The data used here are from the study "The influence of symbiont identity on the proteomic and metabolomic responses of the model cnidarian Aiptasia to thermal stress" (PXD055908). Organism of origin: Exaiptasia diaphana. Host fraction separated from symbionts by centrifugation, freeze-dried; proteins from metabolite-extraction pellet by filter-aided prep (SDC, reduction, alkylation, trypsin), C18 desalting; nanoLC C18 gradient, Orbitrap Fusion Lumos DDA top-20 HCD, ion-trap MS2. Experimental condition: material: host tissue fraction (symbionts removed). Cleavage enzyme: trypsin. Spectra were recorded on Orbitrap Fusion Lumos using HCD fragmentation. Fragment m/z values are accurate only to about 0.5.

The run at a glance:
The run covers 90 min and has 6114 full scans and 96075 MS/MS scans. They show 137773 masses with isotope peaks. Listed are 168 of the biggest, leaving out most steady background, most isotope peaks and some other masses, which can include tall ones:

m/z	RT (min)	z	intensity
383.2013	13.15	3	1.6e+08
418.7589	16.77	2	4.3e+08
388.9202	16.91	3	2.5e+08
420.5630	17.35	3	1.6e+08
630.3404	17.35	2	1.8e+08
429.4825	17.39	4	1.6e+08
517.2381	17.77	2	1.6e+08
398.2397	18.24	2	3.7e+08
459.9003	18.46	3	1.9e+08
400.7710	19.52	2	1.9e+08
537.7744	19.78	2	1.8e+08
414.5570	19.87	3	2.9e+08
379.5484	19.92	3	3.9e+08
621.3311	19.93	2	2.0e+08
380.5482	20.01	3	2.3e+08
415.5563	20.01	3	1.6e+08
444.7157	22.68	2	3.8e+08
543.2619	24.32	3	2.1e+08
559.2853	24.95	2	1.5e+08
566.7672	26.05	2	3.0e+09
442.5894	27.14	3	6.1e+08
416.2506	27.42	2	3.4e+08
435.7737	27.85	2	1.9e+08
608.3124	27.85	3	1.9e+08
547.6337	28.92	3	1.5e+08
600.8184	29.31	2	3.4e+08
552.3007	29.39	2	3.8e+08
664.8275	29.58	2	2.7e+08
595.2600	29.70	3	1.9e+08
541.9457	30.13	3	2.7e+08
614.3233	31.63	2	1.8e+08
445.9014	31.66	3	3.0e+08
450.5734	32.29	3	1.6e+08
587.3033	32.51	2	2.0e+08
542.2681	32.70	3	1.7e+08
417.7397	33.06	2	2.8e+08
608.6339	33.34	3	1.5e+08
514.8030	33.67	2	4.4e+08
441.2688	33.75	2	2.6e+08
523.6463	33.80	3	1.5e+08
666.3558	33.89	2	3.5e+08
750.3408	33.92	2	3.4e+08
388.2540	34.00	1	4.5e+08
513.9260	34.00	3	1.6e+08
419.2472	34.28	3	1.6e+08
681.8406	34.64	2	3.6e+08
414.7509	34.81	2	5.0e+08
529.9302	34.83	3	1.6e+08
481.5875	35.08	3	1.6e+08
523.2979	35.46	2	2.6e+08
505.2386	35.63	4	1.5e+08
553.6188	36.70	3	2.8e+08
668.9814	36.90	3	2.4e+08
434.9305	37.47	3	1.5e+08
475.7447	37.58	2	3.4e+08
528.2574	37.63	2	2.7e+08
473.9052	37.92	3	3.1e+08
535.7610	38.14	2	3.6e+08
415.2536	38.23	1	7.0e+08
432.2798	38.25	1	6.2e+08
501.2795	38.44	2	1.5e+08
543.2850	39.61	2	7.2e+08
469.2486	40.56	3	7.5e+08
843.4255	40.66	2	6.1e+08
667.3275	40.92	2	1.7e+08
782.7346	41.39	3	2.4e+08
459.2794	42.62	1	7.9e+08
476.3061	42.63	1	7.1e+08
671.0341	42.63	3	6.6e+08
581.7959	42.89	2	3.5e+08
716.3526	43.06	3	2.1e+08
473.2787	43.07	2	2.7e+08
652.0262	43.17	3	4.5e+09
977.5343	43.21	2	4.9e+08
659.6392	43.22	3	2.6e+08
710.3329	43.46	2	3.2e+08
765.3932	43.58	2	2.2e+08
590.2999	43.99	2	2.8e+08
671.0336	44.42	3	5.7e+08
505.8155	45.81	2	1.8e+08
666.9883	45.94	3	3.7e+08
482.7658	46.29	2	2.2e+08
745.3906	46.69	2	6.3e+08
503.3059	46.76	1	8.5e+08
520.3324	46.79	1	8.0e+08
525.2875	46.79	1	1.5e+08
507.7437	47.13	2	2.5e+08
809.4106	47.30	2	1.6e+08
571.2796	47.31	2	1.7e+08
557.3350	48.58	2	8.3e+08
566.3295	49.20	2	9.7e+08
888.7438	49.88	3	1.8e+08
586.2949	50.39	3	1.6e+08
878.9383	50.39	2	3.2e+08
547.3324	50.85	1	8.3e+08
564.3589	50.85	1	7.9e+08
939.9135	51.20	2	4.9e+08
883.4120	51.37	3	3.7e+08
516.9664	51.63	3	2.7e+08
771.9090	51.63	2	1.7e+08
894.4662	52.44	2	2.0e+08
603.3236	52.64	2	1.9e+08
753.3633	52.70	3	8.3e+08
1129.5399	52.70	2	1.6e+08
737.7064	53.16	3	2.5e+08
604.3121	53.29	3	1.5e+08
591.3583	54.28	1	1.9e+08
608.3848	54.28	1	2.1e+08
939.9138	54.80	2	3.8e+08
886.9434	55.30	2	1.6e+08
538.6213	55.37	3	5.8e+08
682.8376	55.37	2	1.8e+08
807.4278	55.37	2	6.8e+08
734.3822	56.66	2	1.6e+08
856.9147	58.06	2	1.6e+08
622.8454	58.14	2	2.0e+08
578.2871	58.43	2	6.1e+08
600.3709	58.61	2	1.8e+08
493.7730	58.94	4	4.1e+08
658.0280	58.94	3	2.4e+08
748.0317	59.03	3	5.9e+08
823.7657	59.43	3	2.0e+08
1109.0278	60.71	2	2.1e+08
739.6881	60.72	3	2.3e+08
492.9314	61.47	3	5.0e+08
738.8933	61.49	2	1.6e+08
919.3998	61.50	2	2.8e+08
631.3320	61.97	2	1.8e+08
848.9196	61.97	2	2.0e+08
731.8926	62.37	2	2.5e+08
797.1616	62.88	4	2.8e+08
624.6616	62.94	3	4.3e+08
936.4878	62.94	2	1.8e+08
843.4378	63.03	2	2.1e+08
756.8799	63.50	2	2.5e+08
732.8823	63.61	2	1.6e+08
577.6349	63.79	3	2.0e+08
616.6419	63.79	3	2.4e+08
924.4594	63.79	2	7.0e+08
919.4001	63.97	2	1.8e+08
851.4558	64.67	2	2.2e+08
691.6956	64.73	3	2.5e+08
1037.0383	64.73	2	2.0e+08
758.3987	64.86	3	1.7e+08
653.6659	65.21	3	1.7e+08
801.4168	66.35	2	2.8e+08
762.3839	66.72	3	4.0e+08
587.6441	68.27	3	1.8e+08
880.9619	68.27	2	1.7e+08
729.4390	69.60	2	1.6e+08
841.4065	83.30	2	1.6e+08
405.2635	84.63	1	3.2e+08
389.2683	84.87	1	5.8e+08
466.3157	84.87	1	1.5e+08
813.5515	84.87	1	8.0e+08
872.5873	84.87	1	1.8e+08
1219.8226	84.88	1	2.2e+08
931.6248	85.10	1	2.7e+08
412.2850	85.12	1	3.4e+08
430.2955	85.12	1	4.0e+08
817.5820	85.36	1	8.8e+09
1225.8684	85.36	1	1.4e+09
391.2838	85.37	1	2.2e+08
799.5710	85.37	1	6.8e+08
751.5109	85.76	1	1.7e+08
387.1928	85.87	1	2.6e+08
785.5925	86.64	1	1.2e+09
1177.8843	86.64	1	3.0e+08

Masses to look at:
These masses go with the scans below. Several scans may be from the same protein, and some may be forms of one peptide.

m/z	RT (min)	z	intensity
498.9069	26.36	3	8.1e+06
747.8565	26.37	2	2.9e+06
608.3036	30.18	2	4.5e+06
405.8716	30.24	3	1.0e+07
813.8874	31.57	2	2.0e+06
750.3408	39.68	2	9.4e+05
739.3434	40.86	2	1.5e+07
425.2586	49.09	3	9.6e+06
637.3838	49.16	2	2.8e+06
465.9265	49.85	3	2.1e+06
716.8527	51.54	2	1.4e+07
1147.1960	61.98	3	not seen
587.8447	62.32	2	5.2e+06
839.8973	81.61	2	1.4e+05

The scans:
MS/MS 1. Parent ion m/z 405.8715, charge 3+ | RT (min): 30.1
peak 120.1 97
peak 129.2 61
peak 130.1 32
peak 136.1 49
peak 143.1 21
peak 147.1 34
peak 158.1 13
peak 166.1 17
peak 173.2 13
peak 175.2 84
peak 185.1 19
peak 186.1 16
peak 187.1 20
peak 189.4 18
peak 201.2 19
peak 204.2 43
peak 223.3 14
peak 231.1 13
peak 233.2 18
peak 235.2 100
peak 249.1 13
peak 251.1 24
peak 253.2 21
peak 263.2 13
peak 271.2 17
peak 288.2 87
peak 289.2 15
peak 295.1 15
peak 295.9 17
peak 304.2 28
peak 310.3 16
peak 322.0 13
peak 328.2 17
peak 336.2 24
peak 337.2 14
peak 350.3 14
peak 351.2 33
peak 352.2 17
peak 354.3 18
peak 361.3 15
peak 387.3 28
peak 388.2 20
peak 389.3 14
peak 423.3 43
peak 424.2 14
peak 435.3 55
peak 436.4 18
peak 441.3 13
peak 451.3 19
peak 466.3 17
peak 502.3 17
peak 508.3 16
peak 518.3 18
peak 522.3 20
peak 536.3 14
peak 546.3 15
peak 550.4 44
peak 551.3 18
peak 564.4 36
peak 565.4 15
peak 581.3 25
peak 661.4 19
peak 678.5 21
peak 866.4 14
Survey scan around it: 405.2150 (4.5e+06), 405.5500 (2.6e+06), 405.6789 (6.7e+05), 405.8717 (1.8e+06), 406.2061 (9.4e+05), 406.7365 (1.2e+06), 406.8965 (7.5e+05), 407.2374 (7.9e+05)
Peptide: VLHDGLDDFGK
Probability correct: 0.99
Labelled peaks: 147.1 y1 +K; 204.2 y2 +G; 351.2 y3 +F; 466.3 y4 +D; 581.3 y5 +D; 866.4 y8 +DGL; 502.3 y9++ +H; 350.3 b3 +VLH; 233.2 b4++ +D; 522.3 b5 +G; 129.2 y1-H2O; 187.1 y2-NH3; 120.1 imm F

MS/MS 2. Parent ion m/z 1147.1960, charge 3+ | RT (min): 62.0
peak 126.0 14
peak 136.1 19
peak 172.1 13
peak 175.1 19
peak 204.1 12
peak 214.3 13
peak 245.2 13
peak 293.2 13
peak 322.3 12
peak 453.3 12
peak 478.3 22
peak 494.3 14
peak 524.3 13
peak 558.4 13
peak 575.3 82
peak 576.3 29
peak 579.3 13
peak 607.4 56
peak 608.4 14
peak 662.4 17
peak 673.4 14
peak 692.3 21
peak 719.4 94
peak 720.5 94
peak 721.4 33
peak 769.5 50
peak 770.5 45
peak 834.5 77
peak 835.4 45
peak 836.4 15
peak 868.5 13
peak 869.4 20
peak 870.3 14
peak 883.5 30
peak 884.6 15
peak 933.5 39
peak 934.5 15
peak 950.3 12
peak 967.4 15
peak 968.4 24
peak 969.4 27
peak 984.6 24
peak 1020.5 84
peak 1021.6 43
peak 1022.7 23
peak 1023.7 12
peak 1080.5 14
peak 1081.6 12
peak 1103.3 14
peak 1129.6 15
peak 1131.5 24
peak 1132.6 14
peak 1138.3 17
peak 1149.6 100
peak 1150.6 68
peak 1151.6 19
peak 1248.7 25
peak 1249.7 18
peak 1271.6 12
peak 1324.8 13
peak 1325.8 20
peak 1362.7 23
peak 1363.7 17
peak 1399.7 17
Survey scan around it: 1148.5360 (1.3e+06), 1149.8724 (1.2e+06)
Peptide: LNLHEIYTGNDEVNGDEYNVESVDGSPGVFR selected as M+1
Probability correct: 0.98
Labelled peaks: 175.1 y1 +R; 322.3 y2 +F; 575.3 y5 +PGV; 662.4 y6 +S; 719.4 y7 +G; 834.5 y8 +D; 933.5 y9 +V; 1020.5 y10 +S; 1149.6 y11 +E; 1248.7 y12 +V; 1362.7 y13 +N; 607.4 b5; 720.5 b6 +I; 883.5 b7 +Y; 984.6 b8 +T; 1399.7 b12; 558.4 y5-NH3; 1131.5 y11-H2O; 967.4 b8-NH3; 579.3 a5; 478.3 y4 or b4; 136.1 imm Y; 576.3 y5 13C; 608.4 b5 13C; 721.4 b6 13C; 884.6 b7 13C; 934.5 y9 13C; 1021.6 y10 13C; 1150.6 y11 13C; 1249.7 y12 13C; 1363.7 y13 13C

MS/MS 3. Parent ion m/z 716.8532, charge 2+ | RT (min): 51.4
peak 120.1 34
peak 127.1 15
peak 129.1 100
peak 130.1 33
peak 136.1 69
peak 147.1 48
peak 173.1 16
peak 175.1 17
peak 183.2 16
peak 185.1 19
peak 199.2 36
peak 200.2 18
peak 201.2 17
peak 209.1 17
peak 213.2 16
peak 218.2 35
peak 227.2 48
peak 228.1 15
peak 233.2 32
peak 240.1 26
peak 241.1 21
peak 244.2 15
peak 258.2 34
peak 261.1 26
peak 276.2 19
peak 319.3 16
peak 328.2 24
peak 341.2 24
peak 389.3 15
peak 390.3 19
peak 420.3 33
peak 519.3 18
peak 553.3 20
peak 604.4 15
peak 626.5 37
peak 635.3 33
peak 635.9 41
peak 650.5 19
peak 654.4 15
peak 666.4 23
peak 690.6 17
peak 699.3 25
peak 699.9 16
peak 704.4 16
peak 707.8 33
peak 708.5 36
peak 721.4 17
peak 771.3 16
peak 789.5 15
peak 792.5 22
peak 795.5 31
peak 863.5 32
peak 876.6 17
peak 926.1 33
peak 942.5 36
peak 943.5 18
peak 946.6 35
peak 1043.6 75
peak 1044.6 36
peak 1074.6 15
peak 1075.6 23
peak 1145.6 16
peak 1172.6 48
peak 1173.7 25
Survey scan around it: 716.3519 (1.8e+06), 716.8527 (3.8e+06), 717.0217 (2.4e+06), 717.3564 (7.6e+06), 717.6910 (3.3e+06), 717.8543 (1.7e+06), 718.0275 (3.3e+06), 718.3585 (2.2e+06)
Peptide: YPETFEFVTTAK
Probability correct: 0.99
Labelled peaks: 147.1 y1 +K; 218.2 y2 +A; 319.3 y3 +T; 420.3 y4 +T; 519.3 y5 +V; 666.4 y6 +F; 795.5 y7 +E; 942.5 y8 +F; 1043.6 y9 +T; 1172.6 y10 +E; 635.3 y11++ +P; 261.1 b2 +YP; 390.3 b3 +E; 129.1 y1-H2O; 233.2 a2; 707.8 precursor-H2O++; 120.1 imm F; 943.5 y8 13C; 1044.6 y9 13C; 1173.7 y10 13C

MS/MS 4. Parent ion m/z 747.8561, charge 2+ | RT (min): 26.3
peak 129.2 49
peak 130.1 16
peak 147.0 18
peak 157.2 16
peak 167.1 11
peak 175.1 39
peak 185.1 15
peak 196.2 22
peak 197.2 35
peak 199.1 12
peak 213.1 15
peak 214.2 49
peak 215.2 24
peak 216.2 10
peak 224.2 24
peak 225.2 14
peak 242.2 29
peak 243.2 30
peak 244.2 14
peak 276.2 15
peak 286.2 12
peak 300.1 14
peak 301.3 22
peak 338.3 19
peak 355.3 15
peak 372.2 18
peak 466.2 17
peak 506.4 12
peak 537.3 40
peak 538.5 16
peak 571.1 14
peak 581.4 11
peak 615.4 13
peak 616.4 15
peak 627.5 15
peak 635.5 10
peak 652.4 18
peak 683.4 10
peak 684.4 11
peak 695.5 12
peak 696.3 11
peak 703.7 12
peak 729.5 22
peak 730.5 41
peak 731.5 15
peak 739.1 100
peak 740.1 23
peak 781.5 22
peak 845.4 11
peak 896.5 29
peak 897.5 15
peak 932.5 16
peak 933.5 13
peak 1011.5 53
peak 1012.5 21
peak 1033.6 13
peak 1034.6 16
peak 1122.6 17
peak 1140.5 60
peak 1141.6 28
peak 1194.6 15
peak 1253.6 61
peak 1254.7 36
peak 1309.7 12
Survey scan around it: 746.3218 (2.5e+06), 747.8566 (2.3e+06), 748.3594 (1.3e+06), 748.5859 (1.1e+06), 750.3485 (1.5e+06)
Peptide: QLLEDDEDAYKR
Probability correct: 0.99
Labelled peaks: 175.1 y1 +R; 537.3 y4 +AYK; 652.4 y5 +D; 781.5 y6 +E; 896.5 y7 +D; 1011.5 y8 +D; 506.4 y8++; 1140.5 y9 +E; 571.1 y9++; 1253.6 y10 +L; 627.5 y10++; 242.2 b2 +QL; 355.3 b3 +L; 157.2 y1-H2O; 286.2 y2-NH3; 1122.6 y9-H2O; 224.2 b2-H2O; 338.3 b3-NH3; 581.4 b5-H2O; 214.2 a2; 466.2 y3 or b4-H2O; 739.1 precursor-H2O++; 897.5 y7 13C; 1012.5 y8 13C; 1141.6 y9 13C; 1254.7 y10 13C

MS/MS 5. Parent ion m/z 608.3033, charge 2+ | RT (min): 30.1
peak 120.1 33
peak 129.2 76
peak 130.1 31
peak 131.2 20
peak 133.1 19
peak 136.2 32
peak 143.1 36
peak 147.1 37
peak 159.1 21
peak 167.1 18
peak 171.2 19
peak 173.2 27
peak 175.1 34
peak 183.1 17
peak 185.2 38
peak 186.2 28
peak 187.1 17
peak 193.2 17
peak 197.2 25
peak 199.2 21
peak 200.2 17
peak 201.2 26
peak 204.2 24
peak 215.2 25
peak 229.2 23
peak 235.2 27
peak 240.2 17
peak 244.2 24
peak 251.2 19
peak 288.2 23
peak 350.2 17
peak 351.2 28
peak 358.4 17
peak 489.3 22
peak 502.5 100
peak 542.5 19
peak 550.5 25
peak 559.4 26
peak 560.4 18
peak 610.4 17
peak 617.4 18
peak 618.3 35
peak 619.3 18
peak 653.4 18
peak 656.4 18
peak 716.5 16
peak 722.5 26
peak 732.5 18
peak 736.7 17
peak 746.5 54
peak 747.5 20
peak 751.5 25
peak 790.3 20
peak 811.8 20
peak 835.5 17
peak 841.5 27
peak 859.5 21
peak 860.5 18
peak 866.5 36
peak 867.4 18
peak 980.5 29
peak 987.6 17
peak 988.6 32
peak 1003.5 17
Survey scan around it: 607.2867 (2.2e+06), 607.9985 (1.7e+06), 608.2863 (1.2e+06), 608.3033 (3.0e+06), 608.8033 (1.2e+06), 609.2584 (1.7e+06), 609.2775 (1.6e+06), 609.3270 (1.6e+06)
The same neutral mass as scan 1, at another charge and at about the same time. Recurring here: scan 1's b3, y1, y2, y3, y8 and y9++.
Peptide: VLHDGLDDFGK
Probability correct: 0.99
Labelled peaks: 147.1 y1 +K; 204.2 y2 +G; 351.2 y3 +F; 751.5 y7; 866.5 y8 +D; 1003.5 y9 +H; 502.5 y9++; 350.2 b3 +VLH; 129.2 y1-H2O; 617.4 b6-H2O; 185.2 a2; 120.1 imm F; 867.4 y8 13C

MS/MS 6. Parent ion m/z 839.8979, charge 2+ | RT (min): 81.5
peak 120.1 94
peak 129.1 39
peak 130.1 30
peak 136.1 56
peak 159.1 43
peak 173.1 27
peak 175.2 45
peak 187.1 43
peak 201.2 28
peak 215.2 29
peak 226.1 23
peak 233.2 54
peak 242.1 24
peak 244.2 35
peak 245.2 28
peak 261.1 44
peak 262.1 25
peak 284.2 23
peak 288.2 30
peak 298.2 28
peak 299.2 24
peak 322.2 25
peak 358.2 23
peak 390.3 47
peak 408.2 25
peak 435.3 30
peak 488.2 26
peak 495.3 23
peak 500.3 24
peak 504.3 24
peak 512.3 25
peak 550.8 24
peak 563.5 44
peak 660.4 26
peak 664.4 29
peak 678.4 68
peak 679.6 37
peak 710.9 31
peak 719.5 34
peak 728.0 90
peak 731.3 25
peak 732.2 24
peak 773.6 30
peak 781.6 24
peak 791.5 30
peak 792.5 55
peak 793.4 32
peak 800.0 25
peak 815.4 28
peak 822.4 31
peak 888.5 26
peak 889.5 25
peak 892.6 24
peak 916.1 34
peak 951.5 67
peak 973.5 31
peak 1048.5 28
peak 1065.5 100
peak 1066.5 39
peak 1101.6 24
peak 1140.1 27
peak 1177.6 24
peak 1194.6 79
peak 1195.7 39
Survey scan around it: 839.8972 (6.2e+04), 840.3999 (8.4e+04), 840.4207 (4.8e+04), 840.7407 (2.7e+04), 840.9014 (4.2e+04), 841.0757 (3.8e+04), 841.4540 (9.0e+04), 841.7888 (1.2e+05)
Peptide: [Gln->pyro-Glu]-QIPYENC[Carbamidomethyl]LDQFLR
Probability correct: 0.99
Labelled peaks: 175.2 y1 +R; 288.2 y2 +L; 435.3 y3 +F; 563.5 y4 +Q; 678.4 y5 +D; 791.5 y6 +L; 951.5 y7 +C[Carbamidomethyl]; 1065.5 y8 +N; 1194.6 y9 +E; 728.0 y11++ +PY; 322.2 b3 +[Gln->pyro-Glu]-QIP; 888.5 b7; 660.4 y5-H2O; 1177.6 y9-NH3; 120.1 imm F; 136.1 imm Y; 679.6 y5 13C; 1066.5 y8 13C; 1195.7 y9 13C

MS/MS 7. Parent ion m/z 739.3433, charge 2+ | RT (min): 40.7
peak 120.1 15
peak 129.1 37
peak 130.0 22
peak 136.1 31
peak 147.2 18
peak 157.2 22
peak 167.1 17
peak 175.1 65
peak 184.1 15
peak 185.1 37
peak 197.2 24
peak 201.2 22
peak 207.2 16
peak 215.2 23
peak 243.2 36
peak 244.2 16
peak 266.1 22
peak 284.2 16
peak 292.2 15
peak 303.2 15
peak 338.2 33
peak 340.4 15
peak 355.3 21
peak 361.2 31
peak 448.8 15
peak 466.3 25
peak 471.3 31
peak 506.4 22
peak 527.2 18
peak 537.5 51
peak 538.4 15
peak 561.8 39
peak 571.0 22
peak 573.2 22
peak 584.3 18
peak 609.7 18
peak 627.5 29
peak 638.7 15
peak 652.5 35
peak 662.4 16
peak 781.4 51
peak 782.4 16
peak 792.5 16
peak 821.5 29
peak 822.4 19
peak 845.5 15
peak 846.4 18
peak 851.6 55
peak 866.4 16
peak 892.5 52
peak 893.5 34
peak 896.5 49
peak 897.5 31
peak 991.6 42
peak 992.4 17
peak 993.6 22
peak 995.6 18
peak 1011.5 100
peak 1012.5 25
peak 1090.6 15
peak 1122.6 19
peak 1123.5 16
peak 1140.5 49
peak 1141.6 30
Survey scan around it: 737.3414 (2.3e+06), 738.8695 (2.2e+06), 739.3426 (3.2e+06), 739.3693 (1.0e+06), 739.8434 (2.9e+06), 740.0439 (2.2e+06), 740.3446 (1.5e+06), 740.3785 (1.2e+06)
Against scan 4, the neutral mass is about 17.03 Da lighter. Shared peaks include that scan's y4, y6, y7, y8, y8++, y9, y9++ and y10++. Moved by the same mass: scan 4's b3 to 338.2.
Peptide: [Gln->pyro-Glu]-QLLEDDEDAYKR
Probability correct: 0.99
Labelled peaks: 175.1 y1 +R; 303.2 y2 +K; 466.3 y3 +Y; 537.5 y4 +A; 781.4 y6 +ED; 896.5 y7 +D; 448.8 y7++; 1011.5 y8 +D; 506.4 y8++; 1140.5 y9 +E; 571.0 y9++; 627.5 y10++ +L; 338.2 b3 +[Gln->pyro-Glu]-QLL; 157.2 y1-H2O; 1122.6 y9-H2O; 207.2 b2-H2O; 197.2 a2; 652.5 y5 or b11++; 136.1 imm Y; 538.4 y4 13C; 782.4 y6 13C; 897.5 y7 13C; 1141.6 y9 13C

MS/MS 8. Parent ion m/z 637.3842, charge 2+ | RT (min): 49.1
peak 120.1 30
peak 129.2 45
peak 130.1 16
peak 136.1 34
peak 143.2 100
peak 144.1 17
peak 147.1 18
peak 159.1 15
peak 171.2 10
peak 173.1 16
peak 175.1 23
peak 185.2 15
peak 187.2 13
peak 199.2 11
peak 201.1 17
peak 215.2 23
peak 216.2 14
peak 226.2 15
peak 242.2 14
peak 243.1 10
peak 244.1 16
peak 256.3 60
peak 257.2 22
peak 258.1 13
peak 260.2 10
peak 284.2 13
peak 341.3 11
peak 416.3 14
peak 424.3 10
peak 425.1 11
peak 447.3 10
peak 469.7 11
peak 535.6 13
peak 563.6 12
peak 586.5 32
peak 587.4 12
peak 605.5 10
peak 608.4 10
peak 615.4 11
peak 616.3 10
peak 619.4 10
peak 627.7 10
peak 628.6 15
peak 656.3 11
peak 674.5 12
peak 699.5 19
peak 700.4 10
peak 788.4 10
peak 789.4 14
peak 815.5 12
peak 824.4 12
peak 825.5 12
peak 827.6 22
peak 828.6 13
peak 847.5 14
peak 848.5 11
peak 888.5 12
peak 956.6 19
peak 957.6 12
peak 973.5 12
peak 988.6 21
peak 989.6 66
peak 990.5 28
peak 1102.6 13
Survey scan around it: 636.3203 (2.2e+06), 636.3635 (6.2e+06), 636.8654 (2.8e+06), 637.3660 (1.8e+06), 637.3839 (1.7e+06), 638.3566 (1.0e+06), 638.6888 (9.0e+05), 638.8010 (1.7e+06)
Peptide: FGLEQIGLIKR
Probability correct: 0.99
Labelled peaks: 175.1 y1 +R; 416.3 y3 +IK; 586.5 y5 +GL; 699.5 y6 +I; 827.6 y7 +Q; 956.6 y8 +E; 447.3 b4; 187.2 b2-H2O; 628.6 precursor-H2O++; 587.4 y5 13C; 700.4 y6 13C; 828.6 y7 13C; 957.6 y8 13C

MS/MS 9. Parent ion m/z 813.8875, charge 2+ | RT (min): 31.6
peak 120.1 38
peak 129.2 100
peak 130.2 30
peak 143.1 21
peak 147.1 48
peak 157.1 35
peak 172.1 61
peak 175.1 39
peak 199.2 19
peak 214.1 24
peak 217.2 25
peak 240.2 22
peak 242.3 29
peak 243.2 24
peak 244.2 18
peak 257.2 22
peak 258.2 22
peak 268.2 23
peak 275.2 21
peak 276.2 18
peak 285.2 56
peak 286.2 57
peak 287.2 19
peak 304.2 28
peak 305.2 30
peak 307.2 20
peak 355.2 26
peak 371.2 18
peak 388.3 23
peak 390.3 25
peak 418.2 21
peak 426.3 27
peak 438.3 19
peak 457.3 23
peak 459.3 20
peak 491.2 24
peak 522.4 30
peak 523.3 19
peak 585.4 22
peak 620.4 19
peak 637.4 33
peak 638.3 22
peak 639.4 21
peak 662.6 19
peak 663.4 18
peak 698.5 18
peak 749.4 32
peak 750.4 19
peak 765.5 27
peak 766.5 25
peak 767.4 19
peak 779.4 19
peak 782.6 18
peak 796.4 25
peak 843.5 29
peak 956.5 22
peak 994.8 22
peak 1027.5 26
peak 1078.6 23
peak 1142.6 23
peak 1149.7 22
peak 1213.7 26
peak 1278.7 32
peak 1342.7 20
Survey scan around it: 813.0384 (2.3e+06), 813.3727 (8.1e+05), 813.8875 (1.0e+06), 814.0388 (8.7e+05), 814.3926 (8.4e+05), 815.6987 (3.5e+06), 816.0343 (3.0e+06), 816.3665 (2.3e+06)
Peptide: NGIEADAIEEM[Oxidation]YKK
Probability correct: 0.99
Labelled peaks: 147.1 y1 +K; 275.2 y2 +K; 438.3 y3 +Y; 585.4 y4 +M[Oxidation]; 843.5 y6 +EE; 956.5 y7 +I; 1027.5 y8 +A; 1142.6 y9 +D; 1213.7 y10 +A; 1342.7 y11 +E; 172.1 b2 +NG; 285.2 b3 +I; 129.2 y1-H2O; 268.2 b3-NH3; 257.2 a3; 457.3 a5

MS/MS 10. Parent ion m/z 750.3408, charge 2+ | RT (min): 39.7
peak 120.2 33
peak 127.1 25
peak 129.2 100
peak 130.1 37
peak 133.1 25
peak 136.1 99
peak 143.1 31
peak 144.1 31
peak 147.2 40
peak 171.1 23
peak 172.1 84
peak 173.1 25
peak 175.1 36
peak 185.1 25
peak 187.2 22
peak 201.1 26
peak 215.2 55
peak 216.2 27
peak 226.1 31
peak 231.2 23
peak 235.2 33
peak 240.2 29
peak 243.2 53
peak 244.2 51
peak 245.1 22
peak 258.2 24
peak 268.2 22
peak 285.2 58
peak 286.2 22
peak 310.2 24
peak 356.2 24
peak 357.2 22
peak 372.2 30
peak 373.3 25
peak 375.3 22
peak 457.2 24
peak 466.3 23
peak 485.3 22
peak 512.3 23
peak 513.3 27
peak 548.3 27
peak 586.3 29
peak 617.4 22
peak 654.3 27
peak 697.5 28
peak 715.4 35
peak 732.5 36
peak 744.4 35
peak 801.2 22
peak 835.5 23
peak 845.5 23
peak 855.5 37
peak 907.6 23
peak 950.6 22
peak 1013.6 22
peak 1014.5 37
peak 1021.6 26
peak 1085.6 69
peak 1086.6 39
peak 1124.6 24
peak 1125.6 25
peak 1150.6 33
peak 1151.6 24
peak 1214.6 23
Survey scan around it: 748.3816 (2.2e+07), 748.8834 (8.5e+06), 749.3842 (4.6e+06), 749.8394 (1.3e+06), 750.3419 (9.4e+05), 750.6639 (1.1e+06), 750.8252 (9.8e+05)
Peptide: NGIEADAIEEM[Oxidation]YK selected as M+1
Probability correct: 0.99
Labelled peaks: 147.2 y1 +K; 310.2 y2 +Y; 457.2 y3 +M[Oxidation]; 586.3 y4 +E; 715.4 y5 +E; 1014.5 y8 +DAI; 1085.6 y9 +A; 1214.6 y10 +E; 172.1 b2 +NG; 285.2 b3 +I; 485.3 b5 +EA; 129.2 y1-H2O; 268.2 b3-NH3; 654.3 b7-NH3; 144.1 a2; 136.1 imm Y; 1086.6 y9 13C

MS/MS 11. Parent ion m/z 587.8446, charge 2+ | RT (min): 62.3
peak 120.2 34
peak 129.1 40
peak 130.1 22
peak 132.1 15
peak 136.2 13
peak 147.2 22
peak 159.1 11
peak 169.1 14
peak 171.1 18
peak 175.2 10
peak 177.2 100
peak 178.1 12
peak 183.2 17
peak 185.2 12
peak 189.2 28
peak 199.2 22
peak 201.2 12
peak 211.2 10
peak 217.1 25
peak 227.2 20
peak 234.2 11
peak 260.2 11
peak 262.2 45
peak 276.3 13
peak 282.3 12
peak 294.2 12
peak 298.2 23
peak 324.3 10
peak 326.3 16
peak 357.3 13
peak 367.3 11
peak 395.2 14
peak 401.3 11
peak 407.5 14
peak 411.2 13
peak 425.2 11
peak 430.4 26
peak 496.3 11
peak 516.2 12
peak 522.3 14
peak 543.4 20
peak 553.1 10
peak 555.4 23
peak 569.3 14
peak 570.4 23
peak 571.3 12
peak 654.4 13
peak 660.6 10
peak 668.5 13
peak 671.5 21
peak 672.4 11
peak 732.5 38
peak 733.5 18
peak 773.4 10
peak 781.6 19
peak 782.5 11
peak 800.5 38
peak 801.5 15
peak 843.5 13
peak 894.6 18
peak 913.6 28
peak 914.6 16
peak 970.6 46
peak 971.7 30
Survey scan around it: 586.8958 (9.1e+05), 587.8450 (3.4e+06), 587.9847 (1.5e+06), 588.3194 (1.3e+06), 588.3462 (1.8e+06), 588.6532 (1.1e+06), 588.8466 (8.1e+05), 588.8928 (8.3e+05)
Peptide: [Carbamidomethyl]-FGLEQIGLIK
Probability correct: 0.80
Not ruled out: anything else - 0.20
Labelled peaks: 147.2 y1 +K; 260.2 y2 +I; 430.4 y4 +GL; 543.4 y5 +I; 671.5 y6 +Q; 800.5 y7 +E; 913.6 y8 +L; 970.6 y9 +G; 262.2 b2 +[Carbamidomethyl]-FG; 129.1 y1-H2O; 654.4 y6-NH3; 357.3 b3-H2O; 177.2 a1; 234.2 a2; 120.2 imm F; 672.4 y6 13C; 801.5 y7 13C; 914.6 y8 13C; 971.7 y9 13C

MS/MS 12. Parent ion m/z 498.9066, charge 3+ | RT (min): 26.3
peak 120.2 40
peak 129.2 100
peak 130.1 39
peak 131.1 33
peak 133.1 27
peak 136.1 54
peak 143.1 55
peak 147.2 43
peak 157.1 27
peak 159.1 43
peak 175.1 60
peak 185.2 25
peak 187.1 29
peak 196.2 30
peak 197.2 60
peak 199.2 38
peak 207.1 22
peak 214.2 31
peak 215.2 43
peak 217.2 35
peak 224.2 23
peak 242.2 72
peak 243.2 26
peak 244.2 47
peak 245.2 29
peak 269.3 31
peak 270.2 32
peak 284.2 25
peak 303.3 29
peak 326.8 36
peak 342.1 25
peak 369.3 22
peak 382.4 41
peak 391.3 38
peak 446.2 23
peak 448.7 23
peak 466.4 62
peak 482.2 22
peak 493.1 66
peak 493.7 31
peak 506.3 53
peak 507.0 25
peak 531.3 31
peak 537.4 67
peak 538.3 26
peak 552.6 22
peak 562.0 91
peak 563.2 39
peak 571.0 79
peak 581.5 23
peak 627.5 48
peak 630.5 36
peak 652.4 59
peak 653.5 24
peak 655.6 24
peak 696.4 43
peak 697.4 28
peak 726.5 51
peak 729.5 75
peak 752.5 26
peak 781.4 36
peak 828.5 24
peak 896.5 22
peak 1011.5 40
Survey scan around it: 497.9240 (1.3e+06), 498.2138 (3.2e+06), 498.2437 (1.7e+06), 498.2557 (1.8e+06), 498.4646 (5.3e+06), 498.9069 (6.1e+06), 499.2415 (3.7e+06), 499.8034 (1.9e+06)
Same neutral mass as scan 4, at another charge and at about the same time. Shared peaks include scan 4's y4, y5, y6, y7, y8, y8++, y9++ and y10++.
Peptide: QLLEDDEDAYKR
Probability correct: 0.99
Labelled peaks: 175.1 y1 +R; 303.3 y2 +K; 466.4 y3 +Y; 537.4 y4 +A; 652.4 y5 +D; 781.4 y6 +E; 391.3 y6++; 896.5 y7 +D; 448.7 y7++; 1011.5 y8 +D; 506.3 y8++; 571.0 y9++ +E; 627.5 y10++ +L; 242.2 b2 +QL; 157.1 y1-H2O; 224.2 b2-H2O; 214.2 a2; 493.1 precursor-H2O+++; 136.1 imm Y; 538.3 y4 13C; 653.5 y5 13C

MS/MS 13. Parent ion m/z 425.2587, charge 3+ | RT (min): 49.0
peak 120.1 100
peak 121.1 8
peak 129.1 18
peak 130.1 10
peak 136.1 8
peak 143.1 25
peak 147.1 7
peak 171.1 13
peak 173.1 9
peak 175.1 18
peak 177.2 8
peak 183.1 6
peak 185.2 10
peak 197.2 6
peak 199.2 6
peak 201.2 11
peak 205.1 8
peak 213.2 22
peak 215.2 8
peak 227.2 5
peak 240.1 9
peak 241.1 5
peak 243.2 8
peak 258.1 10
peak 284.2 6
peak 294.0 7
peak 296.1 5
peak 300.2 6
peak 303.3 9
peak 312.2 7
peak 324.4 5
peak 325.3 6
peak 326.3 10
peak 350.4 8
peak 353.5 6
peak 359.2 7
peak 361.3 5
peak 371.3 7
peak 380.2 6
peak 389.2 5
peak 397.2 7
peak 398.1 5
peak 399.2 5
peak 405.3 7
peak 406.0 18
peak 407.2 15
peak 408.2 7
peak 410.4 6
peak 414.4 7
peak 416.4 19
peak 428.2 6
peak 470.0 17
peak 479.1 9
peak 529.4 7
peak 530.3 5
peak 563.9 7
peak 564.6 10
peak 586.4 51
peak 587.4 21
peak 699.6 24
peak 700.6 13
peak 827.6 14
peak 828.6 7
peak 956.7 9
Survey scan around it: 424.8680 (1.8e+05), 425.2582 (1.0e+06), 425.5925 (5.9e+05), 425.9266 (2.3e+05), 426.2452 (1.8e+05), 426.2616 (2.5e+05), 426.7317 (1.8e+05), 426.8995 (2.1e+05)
Same neutral mass as scan 8, at another charge and at about the same time. Shared peaks include scan 8's y1, y3, y5, y6, y7 and y8.
Peptide: FGLEQIGLIKR
Probability correct: 0.99
Labelled peaks: 175.1 y1 +R; 303.3 y2 +K; 416.4 y3 +I; 529.4 y4 +L; 586.4 y5 +G; 699.6 y6 +I; 350.4 y6++; 827.6 y7 +Q; 414.4 y7++; 956.7 y8 +E; 479.1 y8++; 563.9 y10++ +GL; 205.1 b2 +FG; 470.0 y8-H2O++; 300.2 b3-H2O; 177.2 a2; 120.1 imm F; 587.4 y5 13C; 700.6 y6 13C; 828.6 y7 13C

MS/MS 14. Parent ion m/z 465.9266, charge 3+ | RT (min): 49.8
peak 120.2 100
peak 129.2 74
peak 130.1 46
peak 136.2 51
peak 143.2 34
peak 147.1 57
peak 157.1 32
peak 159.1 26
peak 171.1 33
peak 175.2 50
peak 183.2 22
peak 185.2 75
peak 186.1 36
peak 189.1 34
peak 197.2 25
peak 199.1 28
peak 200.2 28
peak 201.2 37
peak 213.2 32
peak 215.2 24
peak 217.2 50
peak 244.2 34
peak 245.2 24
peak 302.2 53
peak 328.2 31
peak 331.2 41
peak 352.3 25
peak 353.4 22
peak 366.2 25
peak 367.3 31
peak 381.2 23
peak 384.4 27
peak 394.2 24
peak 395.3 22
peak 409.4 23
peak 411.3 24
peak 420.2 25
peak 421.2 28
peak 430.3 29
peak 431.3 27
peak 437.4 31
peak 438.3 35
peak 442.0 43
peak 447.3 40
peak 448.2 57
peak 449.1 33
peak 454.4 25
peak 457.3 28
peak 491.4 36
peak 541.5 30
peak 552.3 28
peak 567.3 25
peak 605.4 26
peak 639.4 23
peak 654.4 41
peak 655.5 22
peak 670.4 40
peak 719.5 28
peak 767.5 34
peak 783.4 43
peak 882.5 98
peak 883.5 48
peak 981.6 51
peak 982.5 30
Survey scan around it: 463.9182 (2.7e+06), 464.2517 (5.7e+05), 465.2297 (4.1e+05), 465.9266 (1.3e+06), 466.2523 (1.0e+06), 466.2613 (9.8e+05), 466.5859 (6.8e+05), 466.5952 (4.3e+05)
Peptide: LGMLVDLSHVSPK
Probability correct: 0.99
Labelled peaks: 147.1 y1 +K; 244.2 y2 +P; 331.2 y3 +S; 430.3 y4 +V; 567.3 y5 +H; 654.4 y6 +S; 767.5 y7 +L; 384.4 y7++; 882.5 y8 +D; 442.0 y8++; 981.6 y9 +V; 491.4 y9++; 409.4 y11+++ +ML; 171.1 b2 +LG; 302.2 b3 +M; 143.2 a2; 328.2 y6++ or y9+++; 655.5 y6 13C; 883.5 y8 13C; 982.5 y9 13C

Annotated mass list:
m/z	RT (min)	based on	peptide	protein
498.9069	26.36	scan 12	QLLEDDEDAYKR	Large ribosomal subunit protein uL18 (A0A913YC30)
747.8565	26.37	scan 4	QLLEDDEDAYKR	Large ribosomal subunit protein uL18 (A0A913YC30)
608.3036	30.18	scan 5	VLHDGLDDFGK	Dipeptidase (A0A913X2U5)
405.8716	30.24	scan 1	VLHDGLDDFGK	Dipeptidase (A0A913X2U5)
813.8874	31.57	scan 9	NGIEADAIEEM[Oxidation]YKK	Large ribosomal subunit protein uL18 (A0A913YC30)
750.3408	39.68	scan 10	NGIEADAIEEM[Oxidation]YK selected as M+1	Large ribosomal subunit protein uL18 (A0A913YC30)
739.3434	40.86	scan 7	[Gln->pyro-Glu]-QLLEDDEDAYKR	Large ribosomal subunit protein uL18 (A0A913YC30)
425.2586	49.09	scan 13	FGLEQIGLIKR	Dipeptidase (A0A913X2U5)
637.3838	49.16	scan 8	FGLEQIGLIKR	Dipeptidase (A0A913X2U5)
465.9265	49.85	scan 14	LGMLVDLSHVSPK	Dipeptidase (A0A913X2U5)
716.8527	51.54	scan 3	YPETFEFVTTAK	Dipeptidase (A0A913X2U5)
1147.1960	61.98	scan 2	LNLHEIYTGNDEVNGDEYNVESVDGSPGVFR selected as M+1	Large ribosomal subunit protein uL18 (A0A913YC30)
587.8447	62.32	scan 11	[Carbamidomethyl]-FGLEQIGLIK (uncertain)	Dipeptidase (A0A913X2U5), if the peptide is right
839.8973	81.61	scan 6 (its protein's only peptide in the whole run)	[Gln->pyro-Glu]-QIPYENC[Carbamidomethyl]LDQFLR	Uncharacterized protein (A0A913XJT8) (rests on one peptide)

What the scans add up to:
- Scans 1, 3, 5, 8, 13 and 14: 4 peptides of Dipeptidase (A0A913X2U5). These scans cover residues 108-118, 123-134, 195-205 and 214-226 of its 417 residues. Scan 11 may belong here too.
- Scans 2, 4, 7, 9, 10 and 12: 4 peptides of Large ribosomal subunit protein uL18 (A0A913YC30). These scans cover residues 113-143, 210-221 and 229-242 of its 294 residues.